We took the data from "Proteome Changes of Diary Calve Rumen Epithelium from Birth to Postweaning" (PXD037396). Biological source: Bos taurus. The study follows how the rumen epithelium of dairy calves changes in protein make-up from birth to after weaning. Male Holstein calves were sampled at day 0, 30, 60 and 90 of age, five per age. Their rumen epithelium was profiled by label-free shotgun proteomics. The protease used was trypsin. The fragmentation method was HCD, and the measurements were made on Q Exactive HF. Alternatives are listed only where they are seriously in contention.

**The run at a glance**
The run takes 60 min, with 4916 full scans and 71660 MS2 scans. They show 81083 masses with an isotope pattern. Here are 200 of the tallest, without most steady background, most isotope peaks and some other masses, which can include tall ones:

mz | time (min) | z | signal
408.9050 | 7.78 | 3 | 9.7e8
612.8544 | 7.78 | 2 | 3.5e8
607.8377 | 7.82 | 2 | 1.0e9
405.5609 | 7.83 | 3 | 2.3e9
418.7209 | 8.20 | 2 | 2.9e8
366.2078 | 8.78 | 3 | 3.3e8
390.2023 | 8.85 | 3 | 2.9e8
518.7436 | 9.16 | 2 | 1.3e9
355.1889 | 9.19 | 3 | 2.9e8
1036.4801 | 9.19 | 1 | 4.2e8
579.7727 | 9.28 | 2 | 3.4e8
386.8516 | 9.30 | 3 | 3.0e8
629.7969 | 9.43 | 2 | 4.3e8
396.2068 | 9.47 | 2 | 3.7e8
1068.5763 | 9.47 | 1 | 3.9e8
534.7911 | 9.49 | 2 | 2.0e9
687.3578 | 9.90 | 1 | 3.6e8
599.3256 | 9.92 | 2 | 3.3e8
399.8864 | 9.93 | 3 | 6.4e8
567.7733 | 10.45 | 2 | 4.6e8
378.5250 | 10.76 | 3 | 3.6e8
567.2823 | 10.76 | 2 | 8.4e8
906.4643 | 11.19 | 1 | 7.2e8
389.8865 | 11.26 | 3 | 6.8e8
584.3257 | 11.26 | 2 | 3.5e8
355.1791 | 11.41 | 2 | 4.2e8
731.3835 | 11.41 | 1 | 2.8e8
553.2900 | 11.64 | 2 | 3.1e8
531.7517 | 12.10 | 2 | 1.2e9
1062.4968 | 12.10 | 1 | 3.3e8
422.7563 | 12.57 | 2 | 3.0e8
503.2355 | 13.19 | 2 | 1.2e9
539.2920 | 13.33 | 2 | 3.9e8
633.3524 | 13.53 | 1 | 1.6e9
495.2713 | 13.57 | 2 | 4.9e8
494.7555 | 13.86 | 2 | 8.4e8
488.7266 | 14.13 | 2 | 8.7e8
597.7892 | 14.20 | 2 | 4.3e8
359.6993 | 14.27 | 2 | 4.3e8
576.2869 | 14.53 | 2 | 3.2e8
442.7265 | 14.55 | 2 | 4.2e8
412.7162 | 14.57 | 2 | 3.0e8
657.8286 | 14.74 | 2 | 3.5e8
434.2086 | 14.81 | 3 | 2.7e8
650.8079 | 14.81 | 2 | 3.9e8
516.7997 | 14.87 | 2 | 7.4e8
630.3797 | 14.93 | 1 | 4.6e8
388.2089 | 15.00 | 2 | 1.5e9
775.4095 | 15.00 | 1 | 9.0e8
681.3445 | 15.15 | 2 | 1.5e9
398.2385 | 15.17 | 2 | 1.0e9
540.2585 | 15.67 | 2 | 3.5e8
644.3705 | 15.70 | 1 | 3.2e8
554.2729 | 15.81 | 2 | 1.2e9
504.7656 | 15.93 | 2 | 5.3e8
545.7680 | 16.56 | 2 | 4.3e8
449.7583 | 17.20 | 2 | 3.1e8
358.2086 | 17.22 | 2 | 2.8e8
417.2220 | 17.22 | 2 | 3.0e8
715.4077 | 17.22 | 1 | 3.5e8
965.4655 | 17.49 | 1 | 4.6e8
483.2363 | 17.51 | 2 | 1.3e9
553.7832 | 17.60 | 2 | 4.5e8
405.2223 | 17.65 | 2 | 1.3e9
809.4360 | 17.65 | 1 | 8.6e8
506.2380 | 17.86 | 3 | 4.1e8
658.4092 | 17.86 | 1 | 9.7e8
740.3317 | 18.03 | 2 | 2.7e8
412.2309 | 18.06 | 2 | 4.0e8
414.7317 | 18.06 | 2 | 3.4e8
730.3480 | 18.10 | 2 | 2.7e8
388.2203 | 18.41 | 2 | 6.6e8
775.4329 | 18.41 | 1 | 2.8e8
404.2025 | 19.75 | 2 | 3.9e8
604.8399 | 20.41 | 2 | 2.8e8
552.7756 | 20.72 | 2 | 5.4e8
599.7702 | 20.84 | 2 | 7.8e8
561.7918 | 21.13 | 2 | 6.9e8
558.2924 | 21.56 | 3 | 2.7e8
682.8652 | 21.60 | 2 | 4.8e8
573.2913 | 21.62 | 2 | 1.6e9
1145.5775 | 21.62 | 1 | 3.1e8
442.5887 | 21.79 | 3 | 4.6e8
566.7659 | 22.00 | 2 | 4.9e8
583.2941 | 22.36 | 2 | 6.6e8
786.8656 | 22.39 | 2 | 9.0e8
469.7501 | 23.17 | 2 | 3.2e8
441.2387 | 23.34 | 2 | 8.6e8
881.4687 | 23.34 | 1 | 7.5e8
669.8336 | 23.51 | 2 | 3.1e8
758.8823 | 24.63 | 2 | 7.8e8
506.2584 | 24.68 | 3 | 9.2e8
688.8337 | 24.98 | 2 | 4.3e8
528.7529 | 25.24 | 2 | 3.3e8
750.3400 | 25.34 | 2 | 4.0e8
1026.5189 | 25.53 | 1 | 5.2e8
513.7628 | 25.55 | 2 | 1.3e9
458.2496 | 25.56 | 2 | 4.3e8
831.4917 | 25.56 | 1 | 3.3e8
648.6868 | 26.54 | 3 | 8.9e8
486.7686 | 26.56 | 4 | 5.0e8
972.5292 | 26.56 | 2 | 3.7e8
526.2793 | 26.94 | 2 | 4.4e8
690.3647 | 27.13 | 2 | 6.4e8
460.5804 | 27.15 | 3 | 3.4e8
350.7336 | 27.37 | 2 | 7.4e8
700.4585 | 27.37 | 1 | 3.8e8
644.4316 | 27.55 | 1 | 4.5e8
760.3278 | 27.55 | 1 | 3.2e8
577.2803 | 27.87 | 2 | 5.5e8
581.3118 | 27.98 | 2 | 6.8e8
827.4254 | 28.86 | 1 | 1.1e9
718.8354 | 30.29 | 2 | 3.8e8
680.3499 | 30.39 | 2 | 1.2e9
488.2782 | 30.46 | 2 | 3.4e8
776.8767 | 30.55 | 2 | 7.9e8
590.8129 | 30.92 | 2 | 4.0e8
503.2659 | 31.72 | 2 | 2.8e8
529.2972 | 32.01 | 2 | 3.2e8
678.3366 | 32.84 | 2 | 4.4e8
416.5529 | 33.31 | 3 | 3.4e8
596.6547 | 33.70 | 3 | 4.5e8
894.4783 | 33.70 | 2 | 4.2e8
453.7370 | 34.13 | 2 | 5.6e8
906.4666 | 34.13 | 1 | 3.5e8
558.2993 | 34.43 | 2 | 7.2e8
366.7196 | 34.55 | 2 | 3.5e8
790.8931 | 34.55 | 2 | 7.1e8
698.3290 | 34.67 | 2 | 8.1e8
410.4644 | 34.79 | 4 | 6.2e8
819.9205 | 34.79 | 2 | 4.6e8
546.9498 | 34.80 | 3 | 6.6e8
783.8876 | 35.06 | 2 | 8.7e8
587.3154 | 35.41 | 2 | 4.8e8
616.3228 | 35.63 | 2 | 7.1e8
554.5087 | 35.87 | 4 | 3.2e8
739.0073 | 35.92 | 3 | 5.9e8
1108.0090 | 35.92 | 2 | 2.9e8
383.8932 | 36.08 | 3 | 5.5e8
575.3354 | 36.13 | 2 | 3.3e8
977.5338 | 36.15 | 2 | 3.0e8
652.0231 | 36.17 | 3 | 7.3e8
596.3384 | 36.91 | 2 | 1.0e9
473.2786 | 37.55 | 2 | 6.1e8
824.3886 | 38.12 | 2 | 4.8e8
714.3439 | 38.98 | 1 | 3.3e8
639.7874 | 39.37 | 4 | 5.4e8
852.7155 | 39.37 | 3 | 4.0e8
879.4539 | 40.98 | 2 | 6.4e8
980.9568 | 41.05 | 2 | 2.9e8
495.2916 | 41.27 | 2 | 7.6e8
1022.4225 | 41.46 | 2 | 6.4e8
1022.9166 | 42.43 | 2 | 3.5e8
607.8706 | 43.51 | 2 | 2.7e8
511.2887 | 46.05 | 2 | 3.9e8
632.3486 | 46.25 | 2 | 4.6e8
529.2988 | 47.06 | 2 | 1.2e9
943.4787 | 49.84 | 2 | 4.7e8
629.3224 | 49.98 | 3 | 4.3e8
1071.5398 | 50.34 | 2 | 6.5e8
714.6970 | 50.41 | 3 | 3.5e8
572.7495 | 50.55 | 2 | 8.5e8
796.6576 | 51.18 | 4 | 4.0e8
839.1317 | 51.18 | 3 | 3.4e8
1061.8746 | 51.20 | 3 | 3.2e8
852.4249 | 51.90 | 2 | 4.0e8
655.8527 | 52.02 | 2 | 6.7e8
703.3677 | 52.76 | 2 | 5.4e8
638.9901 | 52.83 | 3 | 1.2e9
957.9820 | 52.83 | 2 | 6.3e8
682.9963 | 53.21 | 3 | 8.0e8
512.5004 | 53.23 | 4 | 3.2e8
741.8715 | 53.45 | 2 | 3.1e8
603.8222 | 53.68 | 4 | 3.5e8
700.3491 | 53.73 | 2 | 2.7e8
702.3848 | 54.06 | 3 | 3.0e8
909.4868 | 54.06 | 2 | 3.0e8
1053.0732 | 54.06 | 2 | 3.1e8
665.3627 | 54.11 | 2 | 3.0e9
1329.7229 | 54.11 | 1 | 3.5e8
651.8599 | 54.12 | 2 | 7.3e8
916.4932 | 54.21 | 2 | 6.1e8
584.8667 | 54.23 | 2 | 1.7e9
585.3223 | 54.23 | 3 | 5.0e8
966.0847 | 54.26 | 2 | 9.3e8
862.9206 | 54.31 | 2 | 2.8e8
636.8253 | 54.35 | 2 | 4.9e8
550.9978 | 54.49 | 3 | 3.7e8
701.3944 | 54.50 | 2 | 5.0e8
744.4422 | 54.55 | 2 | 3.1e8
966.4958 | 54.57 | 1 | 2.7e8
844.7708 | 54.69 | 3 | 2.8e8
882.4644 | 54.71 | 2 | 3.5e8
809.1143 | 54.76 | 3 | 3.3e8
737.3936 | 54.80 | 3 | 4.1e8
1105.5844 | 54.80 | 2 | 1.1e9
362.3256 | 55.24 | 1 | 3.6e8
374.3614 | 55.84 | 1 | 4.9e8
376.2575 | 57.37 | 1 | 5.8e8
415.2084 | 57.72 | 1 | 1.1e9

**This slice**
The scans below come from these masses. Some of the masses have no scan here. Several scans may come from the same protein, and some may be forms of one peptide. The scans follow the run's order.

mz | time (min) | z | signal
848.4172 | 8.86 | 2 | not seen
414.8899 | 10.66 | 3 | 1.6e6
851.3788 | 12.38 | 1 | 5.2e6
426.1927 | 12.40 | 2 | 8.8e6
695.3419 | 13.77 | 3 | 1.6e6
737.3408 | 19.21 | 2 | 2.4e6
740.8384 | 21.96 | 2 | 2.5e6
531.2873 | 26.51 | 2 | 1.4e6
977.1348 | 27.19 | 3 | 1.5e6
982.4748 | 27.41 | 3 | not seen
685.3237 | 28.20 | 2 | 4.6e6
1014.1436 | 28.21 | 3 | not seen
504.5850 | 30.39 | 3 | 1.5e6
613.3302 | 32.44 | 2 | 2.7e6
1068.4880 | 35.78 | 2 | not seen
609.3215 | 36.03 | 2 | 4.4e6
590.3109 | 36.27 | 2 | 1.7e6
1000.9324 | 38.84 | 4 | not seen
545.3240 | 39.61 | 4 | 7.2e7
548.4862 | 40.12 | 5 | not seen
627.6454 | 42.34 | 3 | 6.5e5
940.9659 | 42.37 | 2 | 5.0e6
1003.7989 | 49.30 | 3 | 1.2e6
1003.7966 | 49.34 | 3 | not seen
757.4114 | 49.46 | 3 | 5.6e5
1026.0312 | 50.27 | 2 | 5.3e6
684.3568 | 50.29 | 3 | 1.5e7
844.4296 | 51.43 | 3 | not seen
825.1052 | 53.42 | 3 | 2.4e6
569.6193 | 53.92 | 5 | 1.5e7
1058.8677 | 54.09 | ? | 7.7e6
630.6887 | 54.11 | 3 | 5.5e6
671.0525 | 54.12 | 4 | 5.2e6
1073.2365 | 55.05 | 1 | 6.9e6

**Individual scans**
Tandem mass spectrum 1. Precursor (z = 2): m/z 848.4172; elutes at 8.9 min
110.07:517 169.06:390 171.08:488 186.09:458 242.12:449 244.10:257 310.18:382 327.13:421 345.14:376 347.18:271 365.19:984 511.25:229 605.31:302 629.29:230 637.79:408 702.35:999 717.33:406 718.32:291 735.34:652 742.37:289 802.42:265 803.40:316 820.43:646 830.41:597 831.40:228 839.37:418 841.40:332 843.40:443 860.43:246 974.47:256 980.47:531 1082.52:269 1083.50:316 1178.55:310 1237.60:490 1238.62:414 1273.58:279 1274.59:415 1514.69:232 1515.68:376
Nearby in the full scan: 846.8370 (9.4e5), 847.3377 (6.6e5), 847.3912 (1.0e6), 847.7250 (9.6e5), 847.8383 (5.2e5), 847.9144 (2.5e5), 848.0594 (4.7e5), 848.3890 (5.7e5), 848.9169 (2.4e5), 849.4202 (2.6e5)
First choice: ENTLGTVHTHSAHYK as its M+1 isotope
Posterior probability: 99%
Other possibilities: nothing close
Matched peaks: H immonium = 110.07, b2+ = 244.10, y2+ = 310.18, b3-H2O+ = 327.13, b3+ = 345.14, y5+ = 605.31, y6+ = 742.37, y7+ = 843.40, y8+ = 980.47, y11+ = 1237.60

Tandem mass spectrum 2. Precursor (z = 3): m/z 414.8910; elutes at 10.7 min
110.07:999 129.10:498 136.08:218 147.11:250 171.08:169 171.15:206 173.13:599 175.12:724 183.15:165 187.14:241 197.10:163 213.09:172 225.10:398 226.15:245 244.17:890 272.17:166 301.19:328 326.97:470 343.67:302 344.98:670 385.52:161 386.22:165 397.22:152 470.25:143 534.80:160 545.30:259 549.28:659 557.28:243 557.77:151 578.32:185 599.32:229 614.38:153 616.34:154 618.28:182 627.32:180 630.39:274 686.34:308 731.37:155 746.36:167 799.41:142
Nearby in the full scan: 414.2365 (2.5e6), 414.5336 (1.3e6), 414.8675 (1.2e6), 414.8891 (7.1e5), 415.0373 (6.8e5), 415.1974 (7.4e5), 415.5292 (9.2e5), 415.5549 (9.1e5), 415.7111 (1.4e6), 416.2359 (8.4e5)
First choice: SSGRPAAAGALER
Posterior probability: 99%
Other possibilities: nothing close
Matched peaks: y1+ = 175.12, y11++ = 534.80, y5+ = 545.30, y12++ = 578.32, y6-NH3+ = 599.32, y6+ = 616.34, b7+ = 627.32

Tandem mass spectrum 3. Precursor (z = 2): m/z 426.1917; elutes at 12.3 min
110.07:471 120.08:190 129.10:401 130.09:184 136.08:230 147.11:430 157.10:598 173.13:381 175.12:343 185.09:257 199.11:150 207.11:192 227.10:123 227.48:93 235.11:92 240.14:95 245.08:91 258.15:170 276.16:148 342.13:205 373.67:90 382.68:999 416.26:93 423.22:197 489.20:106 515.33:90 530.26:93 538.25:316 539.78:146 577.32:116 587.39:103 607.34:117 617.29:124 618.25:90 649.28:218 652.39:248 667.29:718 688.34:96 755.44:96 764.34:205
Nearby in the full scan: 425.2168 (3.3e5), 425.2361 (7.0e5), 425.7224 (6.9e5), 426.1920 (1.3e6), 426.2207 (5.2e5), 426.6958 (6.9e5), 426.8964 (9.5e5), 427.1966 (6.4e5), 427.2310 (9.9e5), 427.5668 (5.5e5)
First choice: SPEDFEK
Posterior probability: 99%
Other possibilities: nothing close
Matched peaks: F immonium = 120.08, y1-H2O+ = 129.10, y1-NH3+ = 130.09, y1+ = 147.11, a2+ = 157.10, b2+ = 185.09, internal PE-CO = 199.11, internal PE = 227.10, internal ED = 245.08, y2-H2O+ = 258.15, y2+ = 276.16, internal PED = 342.13, y6-H2O++ = 373.67, y6++ = 382.68, y3+ = 423.22, internal PEDF = 489.20, y4+ = 538.25, y5-H2O+ = 649.28, y5+ = 667.29, y6+ = 764.34

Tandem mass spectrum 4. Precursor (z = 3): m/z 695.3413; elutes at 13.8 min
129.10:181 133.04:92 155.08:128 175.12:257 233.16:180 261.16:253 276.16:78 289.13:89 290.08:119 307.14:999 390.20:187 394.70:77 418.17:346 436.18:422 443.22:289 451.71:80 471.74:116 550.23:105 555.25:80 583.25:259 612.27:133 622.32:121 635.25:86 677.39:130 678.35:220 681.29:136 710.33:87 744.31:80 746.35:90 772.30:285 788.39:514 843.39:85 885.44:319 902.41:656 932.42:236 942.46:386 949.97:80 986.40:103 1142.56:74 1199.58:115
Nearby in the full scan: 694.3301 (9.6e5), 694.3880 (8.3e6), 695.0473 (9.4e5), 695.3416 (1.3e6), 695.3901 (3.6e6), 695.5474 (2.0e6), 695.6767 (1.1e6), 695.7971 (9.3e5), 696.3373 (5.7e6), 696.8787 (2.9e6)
First choice: GEP(+15.99)GPHGVQGPIGPP(+15.99)GEEGKR
Posterior probability: 35%
Other possibilities: other (prob. 65%)
Matched peaks: y1+ = 175.12, y7++ = 394.70, b5-H2O+ = 436.18, y8++ = 443.22, y9++ = 471.74, y7+ = 788.39, y8+ = 885.44, b10+ = 932.42, y9+ = 942.46, b12+ = 1142.56, b13+ = 1199.58

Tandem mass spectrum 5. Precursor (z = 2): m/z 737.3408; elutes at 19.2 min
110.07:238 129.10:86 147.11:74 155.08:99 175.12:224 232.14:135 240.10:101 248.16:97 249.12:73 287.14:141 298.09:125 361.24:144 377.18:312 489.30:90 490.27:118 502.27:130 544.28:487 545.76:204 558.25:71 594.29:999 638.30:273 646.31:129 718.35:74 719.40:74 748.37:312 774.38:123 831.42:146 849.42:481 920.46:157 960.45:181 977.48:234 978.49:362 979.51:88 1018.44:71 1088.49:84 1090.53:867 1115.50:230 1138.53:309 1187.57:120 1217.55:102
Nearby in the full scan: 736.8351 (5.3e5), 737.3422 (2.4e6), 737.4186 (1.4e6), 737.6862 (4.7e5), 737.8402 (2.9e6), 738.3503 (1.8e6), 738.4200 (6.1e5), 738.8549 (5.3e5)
First choice: TPHC(+57.02)FLTDQGAAR
Posterior probability: 90%
Other possibilities: nothing close
Matched peaks: H immonium = 110.07, y1+ = 175.12, y5+ = 502.27, internal HC(+57.02)FL = 558.25, y11++ = 638.30, y7+ = 718.35, y8+ = 831.42, y9+ = 978.49, y10+ = 1138.53

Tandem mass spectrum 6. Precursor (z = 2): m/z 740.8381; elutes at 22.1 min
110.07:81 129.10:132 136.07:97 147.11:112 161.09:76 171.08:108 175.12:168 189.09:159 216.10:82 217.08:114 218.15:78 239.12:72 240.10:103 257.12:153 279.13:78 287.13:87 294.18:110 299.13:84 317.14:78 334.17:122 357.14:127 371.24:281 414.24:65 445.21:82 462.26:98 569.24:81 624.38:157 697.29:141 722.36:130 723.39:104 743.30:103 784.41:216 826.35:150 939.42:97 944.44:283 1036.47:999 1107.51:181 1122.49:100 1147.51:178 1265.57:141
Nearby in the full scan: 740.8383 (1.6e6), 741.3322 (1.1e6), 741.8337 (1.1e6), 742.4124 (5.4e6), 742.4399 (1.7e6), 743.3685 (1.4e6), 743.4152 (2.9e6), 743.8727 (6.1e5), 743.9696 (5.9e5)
First choice: TSQQPLEQC(+57.02)DFK
Posterior probability: 99%
Other possibilities: nothing close
Matched peaks: y1-H2O+ = 129.10, y1+ = 147.11, a2+ = 161.09, b2-H2O+ = 171.08, b2+ = 189.09, internal SQ = 216.10, internal QQ = 257.12, y2+ = 294.18, b3-H2O+ = 299.13, b3+ = 317.14, b4+ = 445.21, y4+ = 569.24, y5+ = 697.29, internal PLEQC(+57.02)D = 743.30, y6+ = 826.35, y7+ = 939.42, y8+ = 1036.47, y9-NH3+ = 1147.51
Likely also present: SEGTYC(+57.02)C(+57.02)GPVPVR, 2+, precursor 741.33. Ions: y1+ = 175.12, b2+ = 217.08, y3+ = 371.24, y6+ = 624.38, y7+ = 784.41, y8+ = 944.44, y9+ = 1107.51, y11+ = 1265.57

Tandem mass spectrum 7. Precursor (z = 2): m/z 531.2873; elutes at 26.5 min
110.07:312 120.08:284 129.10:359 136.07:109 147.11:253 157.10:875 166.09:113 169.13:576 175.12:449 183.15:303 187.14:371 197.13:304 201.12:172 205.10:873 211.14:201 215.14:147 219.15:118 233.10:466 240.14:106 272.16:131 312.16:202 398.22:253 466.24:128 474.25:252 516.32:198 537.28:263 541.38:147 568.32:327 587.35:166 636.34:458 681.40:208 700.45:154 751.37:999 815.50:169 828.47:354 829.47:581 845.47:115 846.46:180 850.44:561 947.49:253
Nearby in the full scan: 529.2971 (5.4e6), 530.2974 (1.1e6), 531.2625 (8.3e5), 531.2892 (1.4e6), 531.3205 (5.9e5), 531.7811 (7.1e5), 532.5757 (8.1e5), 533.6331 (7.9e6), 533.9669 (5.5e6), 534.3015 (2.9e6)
First choice: TMELAAQGLK
Posterior probability: 99%
Other possibilities: nothing close
Matched peaks: y1-H2O+ = 129.10, y1+ = 147.11, a2+ = 205.10, b2+ = 233.10, y5+ = 516.32, y6+ = 587.35, y7+ = 700.45, y8+ = 829.47
Likely also present: LPVDVAYQR, 2+, precursor 530.79. Ions: y1+ = 175.12, b2+ = 211.14, y3+ = 466.24, y4+ = 537.28, y5+ = 636.34, y6+ = 751.37, y7+ = 850.44, y8+ = 947.49

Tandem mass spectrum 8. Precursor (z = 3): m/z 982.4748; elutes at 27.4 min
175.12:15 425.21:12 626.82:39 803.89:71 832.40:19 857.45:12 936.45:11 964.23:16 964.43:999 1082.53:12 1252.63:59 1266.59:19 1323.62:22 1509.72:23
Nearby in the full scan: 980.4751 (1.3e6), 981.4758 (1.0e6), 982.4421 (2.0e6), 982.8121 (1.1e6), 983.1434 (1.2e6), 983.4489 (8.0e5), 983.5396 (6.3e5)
First choice: GPTGSP(+15.99)GTSGP(+15.99)P(+15.99)GLAGPP(+15.99)GSP(+15.99)GPQGSTGPP(+15.99)GIR
Posterior probability: 30%
Other possibilities: other (prob. 70%)
Matched peaks: y1+ = 175.12, y13++ = 626.82, y17++ = 803.89, y18++ = 832.40, y9+ = 857.45, y13+ = 1252.63, y16+ = 1509.72

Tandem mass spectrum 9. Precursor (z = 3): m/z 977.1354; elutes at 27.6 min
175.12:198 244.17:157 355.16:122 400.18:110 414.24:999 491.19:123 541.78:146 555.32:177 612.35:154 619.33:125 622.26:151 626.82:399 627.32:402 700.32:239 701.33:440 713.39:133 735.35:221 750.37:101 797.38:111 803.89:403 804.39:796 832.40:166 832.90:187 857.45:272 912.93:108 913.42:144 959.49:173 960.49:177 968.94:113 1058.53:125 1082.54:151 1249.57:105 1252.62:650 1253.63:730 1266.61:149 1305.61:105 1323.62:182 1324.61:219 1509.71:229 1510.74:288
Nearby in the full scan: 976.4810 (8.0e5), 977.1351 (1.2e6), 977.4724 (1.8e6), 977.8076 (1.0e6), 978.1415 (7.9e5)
First choice: GPTGSP(+15.99)GTSGPP(+15.99)GLAGPP(+15.99)GSP(+15.99)GPQGSTGPP(+15.99)GIR
Posterior probability: 35%
Other possibilities: other (prob. 65%)
Matched peaks: y1+ = 175.12, internal SGPP(+15.99) = 355.16, b5+ = 400.18, y11++ = 541.78, y5+ = 555.32, y6+ = 612.35, y13++ = 626.82, y13++ isotope = 627.32, y7+ = 713.39, y17++ = 803.89, y18++ = 832.40, y18++ isotope = 832.90, y9+ = 857.45, y11+ = 1082.54, y13+ = 1252.62, y13+ isotope = 1253.63, b15+ = 1266.61, b16-H2O+ = 1305.61, b16+ = 1323.62, y16+ = 1509.71

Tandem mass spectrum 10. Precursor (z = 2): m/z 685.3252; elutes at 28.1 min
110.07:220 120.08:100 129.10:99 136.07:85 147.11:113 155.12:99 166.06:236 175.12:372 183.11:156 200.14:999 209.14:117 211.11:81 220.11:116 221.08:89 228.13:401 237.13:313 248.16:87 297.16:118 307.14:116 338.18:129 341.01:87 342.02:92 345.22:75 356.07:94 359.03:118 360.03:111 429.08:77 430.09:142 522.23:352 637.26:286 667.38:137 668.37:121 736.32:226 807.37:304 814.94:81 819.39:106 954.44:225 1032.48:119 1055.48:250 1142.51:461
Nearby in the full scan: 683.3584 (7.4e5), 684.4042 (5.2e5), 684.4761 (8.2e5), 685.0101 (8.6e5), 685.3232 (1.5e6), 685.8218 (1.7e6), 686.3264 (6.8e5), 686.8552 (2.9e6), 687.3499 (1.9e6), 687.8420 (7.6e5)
First choice: NLSTFAVDGGTC(+57.02)K
Posterior probability: 99%
Other possibilities: nothing close
Matched peaks: F immonium = 120.08, y1-H2O+ = 129.10, y1+ = 147.11, a2+ = 200.14, b2-NH3+ = 211.11, b2+ = 228.13, b3-H2O+ = 297.16, y2+ = 307.14, y5+ = 522.23, y6+ = 637.26, y7+ = 736.32, y8+ = 807.37, y9+ = 954.44, y10+ = 1055.48, y11+ = 1142.51

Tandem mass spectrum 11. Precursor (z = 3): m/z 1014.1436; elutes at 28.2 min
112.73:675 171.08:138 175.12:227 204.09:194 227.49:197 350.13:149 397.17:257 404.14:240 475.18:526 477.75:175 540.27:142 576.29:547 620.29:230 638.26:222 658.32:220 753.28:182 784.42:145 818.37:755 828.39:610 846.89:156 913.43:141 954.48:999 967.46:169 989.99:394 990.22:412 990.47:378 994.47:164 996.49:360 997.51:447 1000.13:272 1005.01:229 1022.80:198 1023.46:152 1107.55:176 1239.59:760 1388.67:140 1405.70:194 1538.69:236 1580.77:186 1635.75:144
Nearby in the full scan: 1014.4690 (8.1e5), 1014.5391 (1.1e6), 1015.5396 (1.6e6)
First choice: GPQGLQGQQGGVGP(+15.99)AGPP(+15.99)GEP(+15.99)GDP(+15.99)GPMGPVGAR
Posterior probability: 30%
Other possibilities: GP(+15.99)QGLQGQQGGVGPAGPP(+15.99)GEP(+15.99)GDP(+15.99)GPMGPVGAR (prob. 5%); other (prob. 65%)
Matched peaks, assuming the first: internal GP(+15.99) = 171.08, y1+ = 175.12, internal PP(+15.99)GE = 397.17, y10++ = 477.75, y13++ = 620.29, y8+ = 784.42, y17++ = 818.37, y18++ = 846.89, y10+ = 954.48, y21++ = 967.46, b11-H2O+ = 990.47, b12+ = 1107.55, y13+ = 1239.59, b16-NH3+ = 1388.67, b16+ = 1405.70, y16+ = 1538.69, y17+ = 1635.75

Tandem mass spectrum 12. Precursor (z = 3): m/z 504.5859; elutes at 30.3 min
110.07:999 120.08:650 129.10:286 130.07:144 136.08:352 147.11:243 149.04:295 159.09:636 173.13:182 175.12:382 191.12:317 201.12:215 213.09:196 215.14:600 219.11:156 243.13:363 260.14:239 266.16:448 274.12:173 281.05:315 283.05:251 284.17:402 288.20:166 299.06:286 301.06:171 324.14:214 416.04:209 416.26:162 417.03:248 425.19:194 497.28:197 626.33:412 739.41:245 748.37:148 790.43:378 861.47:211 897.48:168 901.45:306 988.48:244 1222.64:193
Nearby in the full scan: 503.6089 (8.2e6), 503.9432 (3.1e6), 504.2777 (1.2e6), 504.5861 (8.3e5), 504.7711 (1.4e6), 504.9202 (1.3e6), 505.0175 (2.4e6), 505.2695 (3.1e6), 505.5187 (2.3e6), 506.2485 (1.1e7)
First choice: VTWHSPC(+57.02)EVLQR
Posterior probability: 90%
Other possibilities: nothing close
Matched peaks: H immonium = 110.07, W immonium = 159.09, a2+ = 173.13, y1+ = 175.12, b2+ = 201.12, y3+ = 416.26, y7+ = 901.45, y8+ = 988.48

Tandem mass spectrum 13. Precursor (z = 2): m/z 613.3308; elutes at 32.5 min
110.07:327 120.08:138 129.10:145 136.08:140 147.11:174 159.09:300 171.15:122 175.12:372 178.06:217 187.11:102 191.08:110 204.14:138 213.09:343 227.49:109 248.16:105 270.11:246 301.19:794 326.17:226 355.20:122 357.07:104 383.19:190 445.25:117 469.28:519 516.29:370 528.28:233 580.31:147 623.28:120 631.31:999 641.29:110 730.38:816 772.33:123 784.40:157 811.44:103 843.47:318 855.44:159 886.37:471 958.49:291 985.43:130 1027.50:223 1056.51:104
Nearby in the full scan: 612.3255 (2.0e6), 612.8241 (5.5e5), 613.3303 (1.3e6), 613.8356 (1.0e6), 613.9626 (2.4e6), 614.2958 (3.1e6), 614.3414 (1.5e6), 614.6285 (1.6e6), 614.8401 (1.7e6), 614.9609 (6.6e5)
First choice: LGPDLVDAAQAR
Posterior probability: 99%
Other possibilities: nothing close
Matched peaks: y1+ = 175.12, internal GPD = 270.11, internal PDL = 326.17, a4+ = 355.20, b4+ = 383.19, y4+ = 445.25, y5+ = 516.29, y10++ = 528.28, y6+ = 631.31, y7+ = 730.38, y8+ = 843.47, y9+ = 958.49

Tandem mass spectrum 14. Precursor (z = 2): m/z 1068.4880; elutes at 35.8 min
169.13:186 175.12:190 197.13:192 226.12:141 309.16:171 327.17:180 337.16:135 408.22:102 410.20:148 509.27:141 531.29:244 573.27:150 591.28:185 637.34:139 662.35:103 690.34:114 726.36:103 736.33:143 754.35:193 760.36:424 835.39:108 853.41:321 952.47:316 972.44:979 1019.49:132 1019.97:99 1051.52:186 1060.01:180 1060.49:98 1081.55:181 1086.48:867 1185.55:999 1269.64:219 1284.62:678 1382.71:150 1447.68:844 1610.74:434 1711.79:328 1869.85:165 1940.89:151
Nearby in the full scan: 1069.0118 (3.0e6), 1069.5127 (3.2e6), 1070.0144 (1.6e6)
First choice: unknown

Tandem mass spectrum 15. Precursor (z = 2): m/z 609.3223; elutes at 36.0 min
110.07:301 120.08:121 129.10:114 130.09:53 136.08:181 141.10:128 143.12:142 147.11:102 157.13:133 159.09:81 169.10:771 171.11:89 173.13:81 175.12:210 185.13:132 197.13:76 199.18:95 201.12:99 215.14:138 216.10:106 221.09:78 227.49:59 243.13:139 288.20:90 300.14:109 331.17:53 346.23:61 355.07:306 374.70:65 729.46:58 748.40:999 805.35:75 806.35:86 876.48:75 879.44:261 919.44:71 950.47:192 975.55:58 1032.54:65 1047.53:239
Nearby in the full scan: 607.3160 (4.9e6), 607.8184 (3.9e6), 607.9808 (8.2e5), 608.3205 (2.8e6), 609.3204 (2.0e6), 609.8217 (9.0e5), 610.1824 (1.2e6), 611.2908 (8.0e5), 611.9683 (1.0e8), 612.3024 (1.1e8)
First choice: AVPAMPAYELR
Posterior probability: 99%
Other possibilities: nothing close
Matched peaks: Y immonium = 136.08, a2+ = 143.12, b2+ = 171.11, y1+ = 175.12, y2+ = 288.20, internal PAM = 300.14, y6++ = 374.70, y6+ = 748.40, y7+ = 879.44, y8+ = 950.47, y9+ = 1047.53

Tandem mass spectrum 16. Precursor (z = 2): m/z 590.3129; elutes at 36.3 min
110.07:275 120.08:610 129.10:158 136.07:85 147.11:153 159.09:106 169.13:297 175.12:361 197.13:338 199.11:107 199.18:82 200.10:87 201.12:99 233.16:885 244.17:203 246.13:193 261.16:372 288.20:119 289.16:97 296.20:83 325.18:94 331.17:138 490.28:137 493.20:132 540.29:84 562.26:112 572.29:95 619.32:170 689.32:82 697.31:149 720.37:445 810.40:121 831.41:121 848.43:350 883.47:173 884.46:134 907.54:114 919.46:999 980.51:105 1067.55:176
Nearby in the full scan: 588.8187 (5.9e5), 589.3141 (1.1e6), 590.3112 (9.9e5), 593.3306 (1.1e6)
First choice: FLAQTEALMR
Posterior probability: 99%
Other possibilities: nothing close
Matched peaks: F immonium = 120.08, y1+ = 175.12, internal AQ = 200.10, a2+ = 233.16, b2+ = 261.16, y4+ = 490.28, y5+ = 619.32, y6+ = 720.37, y7+ = 848.43, y8+ = 919.46

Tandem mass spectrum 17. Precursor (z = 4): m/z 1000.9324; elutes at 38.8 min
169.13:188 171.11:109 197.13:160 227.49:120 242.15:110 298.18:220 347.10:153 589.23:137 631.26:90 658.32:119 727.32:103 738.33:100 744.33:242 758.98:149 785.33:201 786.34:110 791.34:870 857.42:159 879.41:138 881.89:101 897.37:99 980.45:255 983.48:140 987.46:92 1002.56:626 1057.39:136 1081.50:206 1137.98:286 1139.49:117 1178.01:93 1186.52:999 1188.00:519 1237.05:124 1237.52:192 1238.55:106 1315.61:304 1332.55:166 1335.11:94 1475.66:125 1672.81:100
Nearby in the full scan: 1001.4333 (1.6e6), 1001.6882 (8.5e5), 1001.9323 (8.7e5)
First choice: IQC(+57.02)QDVLEC(+57.02)ADPVTPPGEC(+57.02)C(+57.02)PVC(+57.02)PHTTGGGNTNFGR
Posterior probability: 90%
Other possibilities: nothing close
Matched peaks: internal PV-CO = 169.13, internal PV = 197.13, b2+ = 242.15, internal PVT = 298.18, internal C(+57.02)AD = 347.10, y13++ = 658.32, b6-NH3+ = 727.32, y14++ = 738.33, b6+ = 744.33, y21+++ = 758.98, y22+++ = 791.34, b7+ = 857.42, y9+ = 879.41, y10+ = 980.45, y11+ = 1081.50, y21++ = 1137.98, y22-NH3++ = 1178.01, y22++ = 1186.52, y13+ = 1315.61, b11+ = 1332.55, y25++ = 1335.11, y14+ = 1475.66

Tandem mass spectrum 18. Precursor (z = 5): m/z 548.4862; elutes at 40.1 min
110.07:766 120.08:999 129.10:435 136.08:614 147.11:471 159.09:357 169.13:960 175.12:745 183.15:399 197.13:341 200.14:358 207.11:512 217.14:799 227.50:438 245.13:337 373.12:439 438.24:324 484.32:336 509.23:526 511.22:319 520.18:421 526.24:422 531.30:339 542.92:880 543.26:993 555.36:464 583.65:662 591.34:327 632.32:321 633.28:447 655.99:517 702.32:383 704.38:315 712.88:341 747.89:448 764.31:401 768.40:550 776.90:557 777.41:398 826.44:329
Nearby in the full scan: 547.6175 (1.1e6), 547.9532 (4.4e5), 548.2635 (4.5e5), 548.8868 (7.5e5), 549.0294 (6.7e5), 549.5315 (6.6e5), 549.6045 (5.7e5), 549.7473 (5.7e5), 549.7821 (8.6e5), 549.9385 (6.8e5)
First choice: MIPC(+57.02)DFLIPVQSQHPIRN(+0.98)GLHHK
Posterior probability: 80%
Other possibilities: other (prob. 20%)
Matched peaks: H immonium = 110.07, F immonium = 120.08, y1-H2O+ = 129.10, y1+ = 147.11, a2+ = 217.14, b2+ = 245.13, internal PC(+57.02)D = 373.12, internal PC(+57.02)DF = 520.18, y15+++ = 583.65, y5+ = 591.34, y12-NH3++ = 704.38, y12++ = 712.88, b6+ = 764.31, y13-NH3++ = 768.40, y13++ = 776.90, y14++ = 826.44

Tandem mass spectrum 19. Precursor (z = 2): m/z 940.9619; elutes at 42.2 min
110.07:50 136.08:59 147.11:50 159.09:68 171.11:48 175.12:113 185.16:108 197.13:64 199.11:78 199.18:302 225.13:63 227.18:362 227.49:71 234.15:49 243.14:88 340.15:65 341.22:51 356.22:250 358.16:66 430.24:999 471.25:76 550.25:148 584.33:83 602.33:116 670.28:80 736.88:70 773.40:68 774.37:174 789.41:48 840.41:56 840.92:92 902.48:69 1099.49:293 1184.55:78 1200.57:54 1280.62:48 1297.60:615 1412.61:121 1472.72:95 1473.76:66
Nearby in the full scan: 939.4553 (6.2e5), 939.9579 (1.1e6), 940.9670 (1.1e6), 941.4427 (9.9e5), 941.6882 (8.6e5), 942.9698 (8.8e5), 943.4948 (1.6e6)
First choice: LLELDPTPNDDLDPGTR
Posterior probability: 99%
Other possibilities: nothing close
Matched peaks: y1+ = 175.12, a2+ = 199.18, b2+ = 227.18, internal ELD-H2O = 340.15, b3+ = 356.22, internal ELD = 358.16, y4+ = 430.24, y10++ = 550.25, b5+ = 584.33, y10+ = 1099.49, y12+ = 1297.60

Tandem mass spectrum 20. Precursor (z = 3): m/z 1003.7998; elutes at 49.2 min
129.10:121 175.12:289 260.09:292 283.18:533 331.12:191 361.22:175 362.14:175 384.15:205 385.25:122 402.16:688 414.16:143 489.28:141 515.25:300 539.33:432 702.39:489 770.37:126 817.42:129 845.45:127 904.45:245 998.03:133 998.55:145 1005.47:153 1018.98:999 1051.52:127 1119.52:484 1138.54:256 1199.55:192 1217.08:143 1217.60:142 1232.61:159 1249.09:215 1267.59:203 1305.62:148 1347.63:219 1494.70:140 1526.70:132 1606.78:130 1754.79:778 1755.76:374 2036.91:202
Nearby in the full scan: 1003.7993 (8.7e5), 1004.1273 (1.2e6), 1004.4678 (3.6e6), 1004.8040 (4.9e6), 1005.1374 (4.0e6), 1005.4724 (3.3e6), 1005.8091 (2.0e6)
First choice: QC(+57.02)VGTVTLDPSNDQFDINC(+57.02)NELQSVR
Posterior probability: 90%
Other possibilities: nothing close
Matched peaks: y1+ = 175.12, y3+ = 361.22, y4+ = 489.28, y7+ = 845.45, y8+ = 1005.47, y9+ = 1119.52, y10+ = 1232.61, y11+ = 1347.63, y12+ = 1494.70
Likely also present: SGDAAIVDM(+15.99)VPGKPMC(+57.02)VESFSDYPPLGR, 3+, precursor 1004.46. Ions: b3+ = 260.09, b4+ = 331.12, b5+ = 402.16, b6+ = 515.25, y5+ = 539.33, y6+ = 702.39, y7+ = 817.42, y8+ = 904.45, y9+ = 1051.52, y11+ = 1267.59, y13+ = 1526.70, y15+ = 1754.79

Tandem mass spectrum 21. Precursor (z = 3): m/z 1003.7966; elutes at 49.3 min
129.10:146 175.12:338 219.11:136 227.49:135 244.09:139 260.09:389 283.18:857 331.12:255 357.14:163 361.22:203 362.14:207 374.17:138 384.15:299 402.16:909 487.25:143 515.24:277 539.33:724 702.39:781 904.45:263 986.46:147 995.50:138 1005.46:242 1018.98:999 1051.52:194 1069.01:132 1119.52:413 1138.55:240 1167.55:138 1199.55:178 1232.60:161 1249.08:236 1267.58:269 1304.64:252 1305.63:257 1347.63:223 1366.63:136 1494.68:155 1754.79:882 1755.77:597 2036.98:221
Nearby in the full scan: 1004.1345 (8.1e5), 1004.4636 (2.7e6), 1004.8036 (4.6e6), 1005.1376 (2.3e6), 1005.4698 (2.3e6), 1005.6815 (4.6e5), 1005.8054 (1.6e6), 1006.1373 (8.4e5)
The same precursor as scan 20 and at about the same time. The peaks in common include that scan's y1+, y3+, y9+, y10+, y11+ and y12+.
First choice: QC(+57.02)VGTVTLDPSNDQFDINC(+57.02)NELQSVR
Posterior probability: 60%
Other possibilities: other (prob. 40%)
Matched peaks: y1+ = 175.12, y3+ = 361.22, y9+ = 1119.52, y10+ = 1232.60, y11+ = 1347.63, y12+ = 1494.68
Likely also present: SGDAAIVDM(+15.99)VPGKPMC(+57.02)VESFSDYPPLGR, 3+, precursor 1004.46. Ions: b3+ = 260.09, b4+ = 331.12, b5+ = 402.16, b6+ = 515.24, y5+ = 539.33, y6+ = 702.39, y8+ = 904.45, y9+ = 1051.52, y10+ = 1138.55, y11+ = 1267.58, y15+ = 1754.79

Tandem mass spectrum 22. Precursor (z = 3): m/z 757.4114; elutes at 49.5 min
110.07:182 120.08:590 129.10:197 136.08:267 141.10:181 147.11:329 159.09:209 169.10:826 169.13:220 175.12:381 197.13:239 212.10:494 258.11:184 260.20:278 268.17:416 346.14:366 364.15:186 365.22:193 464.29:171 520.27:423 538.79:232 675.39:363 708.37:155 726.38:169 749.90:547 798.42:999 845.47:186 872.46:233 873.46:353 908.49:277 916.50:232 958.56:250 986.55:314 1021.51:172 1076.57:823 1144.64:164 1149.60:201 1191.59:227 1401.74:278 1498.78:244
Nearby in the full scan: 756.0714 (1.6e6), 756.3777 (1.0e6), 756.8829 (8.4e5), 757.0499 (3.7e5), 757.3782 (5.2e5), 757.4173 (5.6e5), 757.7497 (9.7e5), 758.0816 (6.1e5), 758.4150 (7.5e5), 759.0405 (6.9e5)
First choice: PAVPVPNPPPIDPASLEEFKR
Posterior probability: 99%
Other possibilities: nothing close
Matched peaks: F immonium = 120.08, a2+ = 141.10, b2+ = 169.10, internal VP-CO = 169.13, y1+ = 175.12, internal VP = 197.13, internal PN = 212.10, b3+ = 268.17, b4+ = 365.22, b5+ = 464.29, internal PPPID = 520.27, y9++ = 538.79, b7+ = 675.39, y5+ = 708.37, y13++ = 749.90, y14++ = 798.42, y7+ = 908.49, y9+ = 1076.57, y10+ = 1191.59, y12+ = 1401.74, y13+ = 1498.78

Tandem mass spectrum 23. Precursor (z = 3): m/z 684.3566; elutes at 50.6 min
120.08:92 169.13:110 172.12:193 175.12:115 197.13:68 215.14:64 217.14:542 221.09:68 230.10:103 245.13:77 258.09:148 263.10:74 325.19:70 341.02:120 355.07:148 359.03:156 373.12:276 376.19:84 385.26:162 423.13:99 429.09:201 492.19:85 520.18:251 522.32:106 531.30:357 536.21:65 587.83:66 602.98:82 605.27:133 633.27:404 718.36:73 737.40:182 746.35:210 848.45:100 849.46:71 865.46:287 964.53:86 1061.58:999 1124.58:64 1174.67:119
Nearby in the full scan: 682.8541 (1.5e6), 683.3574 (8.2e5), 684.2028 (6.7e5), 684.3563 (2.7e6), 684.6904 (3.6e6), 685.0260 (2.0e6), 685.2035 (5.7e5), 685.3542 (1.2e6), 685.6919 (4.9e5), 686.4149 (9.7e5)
First choice: MIPC(+57.02)DFLIPVQSQHPIR
Posterior probability: 99%
Other possibilities: nothing close
Matched peaks: F immonium = 120.08, internal PV-CO = 169.13, y1+ = 175.12, internal PV = 197.13, a2+ = 217.14, internal PC(+57.02)-CO = 230.10, b2+ = 245.13, internal PC(+57.02) = 258.09, internal DF = 263.10, internal PVQ = 325.19, internal PC(+57.02)D = 373.12, internal DFL = 376.19, y3+ = 385.26, internal C(+57.02)DF = 423.13, internal PC(+57.02)DF = 520.18, y4+ = 522.32, y9++ = 531.30, internal C(+57.02)DFL = 536.21, y10++ = 587.83, y15+++ = 602.98, internal PC(+57.02)DFL = 633.27, y6+ = 737.40, internal PC(+57.02)DFLI = 746.35, y7-NH3+ = 848.45, y7+ = 865.46, y8+ = 964.53, y9+ = 1061.58, y10+ = 1174.67

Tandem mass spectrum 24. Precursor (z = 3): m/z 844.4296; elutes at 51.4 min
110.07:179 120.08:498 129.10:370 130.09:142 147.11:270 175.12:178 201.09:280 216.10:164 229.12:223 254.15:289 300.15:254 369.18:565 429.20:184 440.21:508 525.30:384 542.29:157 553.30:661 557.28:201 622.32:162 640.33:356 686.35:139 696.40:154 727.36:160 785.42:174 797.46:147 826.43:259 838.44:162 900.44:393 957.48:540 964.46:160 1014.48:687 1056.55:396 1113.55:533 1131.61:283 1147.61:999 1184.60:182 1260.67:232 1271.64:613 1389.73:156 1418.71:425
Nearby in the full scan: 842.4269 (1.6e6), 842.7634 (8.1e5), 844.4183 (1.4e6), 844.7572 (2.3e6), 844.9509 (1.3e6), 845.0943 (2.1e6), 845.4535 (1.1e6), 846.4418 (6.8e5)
First choice: KVNAEGSVDNVFSQVC(+57.02)THLDALK
Posterior probability: 90%
Other possibilities: nothing close
Matched peaks: H immonium = 110.07, F immonium = 120.08, y1-H2O+ = 129.10, y1-NH3+ = 130.09, y1+ = 147.11, internal AE = 201.09, internal SQ = 216.10, internal LD = 229.12, b5+ = 542.29, b11++ = 557.28, b7+ = 686.35, y6+ = 696.40, b8+ = 785.42, b9+ = 900.44, y8+ = 957.48, b10+ = 1014.48, y9+ = 1056.55, b11+ = 1113.55, y10+ = 1184.60, y11+ = 1271.64, y12+ = 1418.71

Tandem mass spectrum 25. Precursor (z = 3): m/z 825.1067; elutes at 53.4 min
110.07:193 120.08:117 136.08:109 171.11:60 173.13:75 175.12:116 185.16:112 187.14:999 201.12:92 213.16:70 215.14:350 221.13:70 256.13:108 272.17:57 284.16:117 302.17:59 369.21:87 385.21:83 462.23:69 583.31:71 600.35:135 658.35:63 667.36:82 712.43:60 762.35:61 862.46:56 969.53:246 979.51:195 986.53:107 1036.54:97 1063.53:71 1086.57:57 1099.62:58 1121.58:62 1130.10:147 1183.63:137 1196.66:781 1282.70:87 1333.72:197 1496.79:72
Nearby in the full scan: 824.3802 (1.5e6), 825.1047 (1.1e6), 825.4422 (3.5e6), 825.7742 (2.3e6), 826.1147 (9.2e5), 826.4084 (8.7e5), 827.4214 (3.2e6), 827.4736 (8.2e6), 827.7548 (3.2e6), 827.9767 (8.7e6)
First choice: TLSTLSFNLYHPLGSELPSIQR
Posterior probability: 99%
Other possibilities: nothing close
Matched peaks: H immonium = 110.07, F immonium = 120.08, Y immonium = 136.08, internal LG = 171.11, internal LS-CO = 173.13, y1+ = 175.12, a2+ = 187.14, internal LS = 201.12, b2+ = 215.14, b3-H2O+ = 284.16, b3+ = 302.17, b4-H2O+ = 385.21, internal LSFN = 462.23, y5+ = 600.35, y12-H2O++ = 658.35, y12++ = 667.36, y15++ = 862.46, y17++ = 979.51, y9+ = 986.53, y19++ = 1086.57, y10+ = 1099.62, y20-NH3++ = 1121.58, y20++ = 1130.10, y11+ = 1196.66, y12+ = 1333.72, y13+ = 1496.79

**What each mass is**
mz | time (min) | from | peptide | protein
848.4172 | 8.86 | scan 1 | ENTLGTVHTHSAHYK as its M+1 isotope | AOC3 (or a close relative)
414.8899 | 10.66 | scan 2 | SSGRPAAAGALER | MLYCD
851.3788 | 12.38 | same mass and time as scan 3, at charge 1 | SPEDFEK | GPI
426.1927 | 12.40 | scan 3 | SPEDFEK | GPI
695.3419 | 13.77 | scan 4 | GEP(+15.99)GPHGVQGPIGPP(+15.99)GEEGKR (only a guess) | COL5A2, if the peptide is right
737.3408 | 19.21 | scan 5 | TPHC(+57.02)FLTDQGAAR | ASRGL1
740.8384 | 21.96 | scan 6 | TSQQPLEQC(+57.02)DFK | CATHL2
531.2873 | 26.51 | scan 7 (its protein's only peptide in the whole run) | TMELAAQGLK | CHMP4A (rests on one peptide)
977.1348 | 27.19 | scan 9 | GPTGSP(+15.99)GTSGPP(+15.99)GLAGPP(+15.99)GSP(+15.99)GPQGSTGPP(+15.99)GIR (only a guess) | COL5A2, if the peptide is right
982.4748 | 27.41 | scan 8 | GPTGSP(+15.99)GTSGP(+15.99)P(+15.99)GLAGPP(+15.99)GSP(+15.99)GPQGSTGPP(+15.99)GIR (only a guess) | COL5A2, if the peptide is right
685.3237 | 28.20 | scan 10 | NLSTFAVDGGTC(+57.02)K | GATD3
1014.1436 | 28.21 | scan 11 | GPQGLQGQQGGVGP(+15.99)AGPP(+15.99)GEP(+15.99)GDP(+15.99)GPMGPVGAR (only a guess) | COL5A2, if the peptide is right
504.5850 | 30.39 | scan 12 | VTWHSPC(+57.02)EVLQR | MLYCD
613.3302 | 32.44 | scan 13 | LGPDLVDAAQAR | AOC3 (or a close relative)
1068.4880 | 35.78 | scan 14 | unlabelled | -
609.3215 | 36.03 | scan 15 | AVPAMPAYELR | MLYCD
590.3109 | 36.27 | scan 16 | FLAQTEALMR | GPI
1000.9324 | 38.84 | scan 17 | IQC(+57.02)QDVLEC(+57.02)ADPVTPPGEC(+57.02)C(+57.02)PVC(+57.02)PHTTGGGNTNFGR | COL5A2
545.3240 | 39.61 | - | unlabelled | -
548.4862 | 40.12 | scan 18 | MIPC(+57.02)DFLIPVQSQHPIRN(+0.98)GLHHK (uncertain) | GPI, if the peptide is right
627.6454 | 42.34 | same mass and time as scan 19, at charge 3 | LLELDPTPNDDLDPGTR | CATHL2
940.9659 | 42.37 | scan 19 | LLELDPTPNDDLDPGTR | CATHL2
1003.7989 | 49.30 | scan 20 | QC(+57.02)VGTVTLDPSNDQFDINC(+57.02)NELQSVR | CATHL2
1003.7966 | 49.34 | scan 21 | QC(+57.02)VGTVTLDPSNDQFDINC(+57.02)NELQSVR (uncertain) | CATHL2, if the peptide is right
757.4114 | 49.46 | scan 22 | PAVPVPNPPPIDPASLEEFKR | PLVAP
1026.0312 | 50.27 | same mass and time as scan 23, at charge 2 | MIPC(+57.02)DFLIPVQSQHPIR | GPI
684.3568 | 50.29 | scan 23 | MIPC(+57.02)DFLIPVQSQHPIR | GPI
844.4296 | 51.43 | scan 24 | KVNAEGSVDNVFSQVC(+57.02)THLDALK | AK1
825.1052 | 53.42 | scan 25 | TLSTLSFNLYHPLGSELPSIQR | PLVAP
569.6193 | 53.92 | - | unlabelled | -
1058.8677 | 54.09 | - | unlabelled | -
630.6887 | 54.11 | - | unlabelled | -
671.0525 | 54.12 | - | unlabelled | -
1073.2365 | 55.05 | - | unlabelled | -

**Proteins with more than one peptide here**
- Scans 1 and 13: 2 peptides of Amine oxidase [copper-containing] 3 (AOC3, Q9TTK6). These scans cover residues 79-90 and 513-527 of its 763 residues. Each could also come from a close relative.
- Scans 2, 12 and 15: 3 peptides of Malonyl-CoA decarboxylase, mitochondrial (MLYCD, A5PJC5). These scans cover residues 31-43, 52-62 and 205-216 of its 499 residues.
- Scans 3, 16 and 23: 3 peptides of Glucose-6-phosphate isomerase (GPI, Q3ZBD7). These scans cover residues 401-417, 429-438 and 455-461 of its 557 residues. Scan 18 may belong here too.
- Scans 6, 19 and 20: 3 peptides of Cathelicidin-2 (CATHL2, P19660). These scans cover residues 57-73, 88-99 and 106-131 of its 176 residues. Scan 21 may belong here too.
- Scans 22 and 25: 2 peptides of Plasmalemma vesicle associated protein (PLVAP, Q3ZC85). These scans cover residues 249-270 and 403-423 of its 442 residues.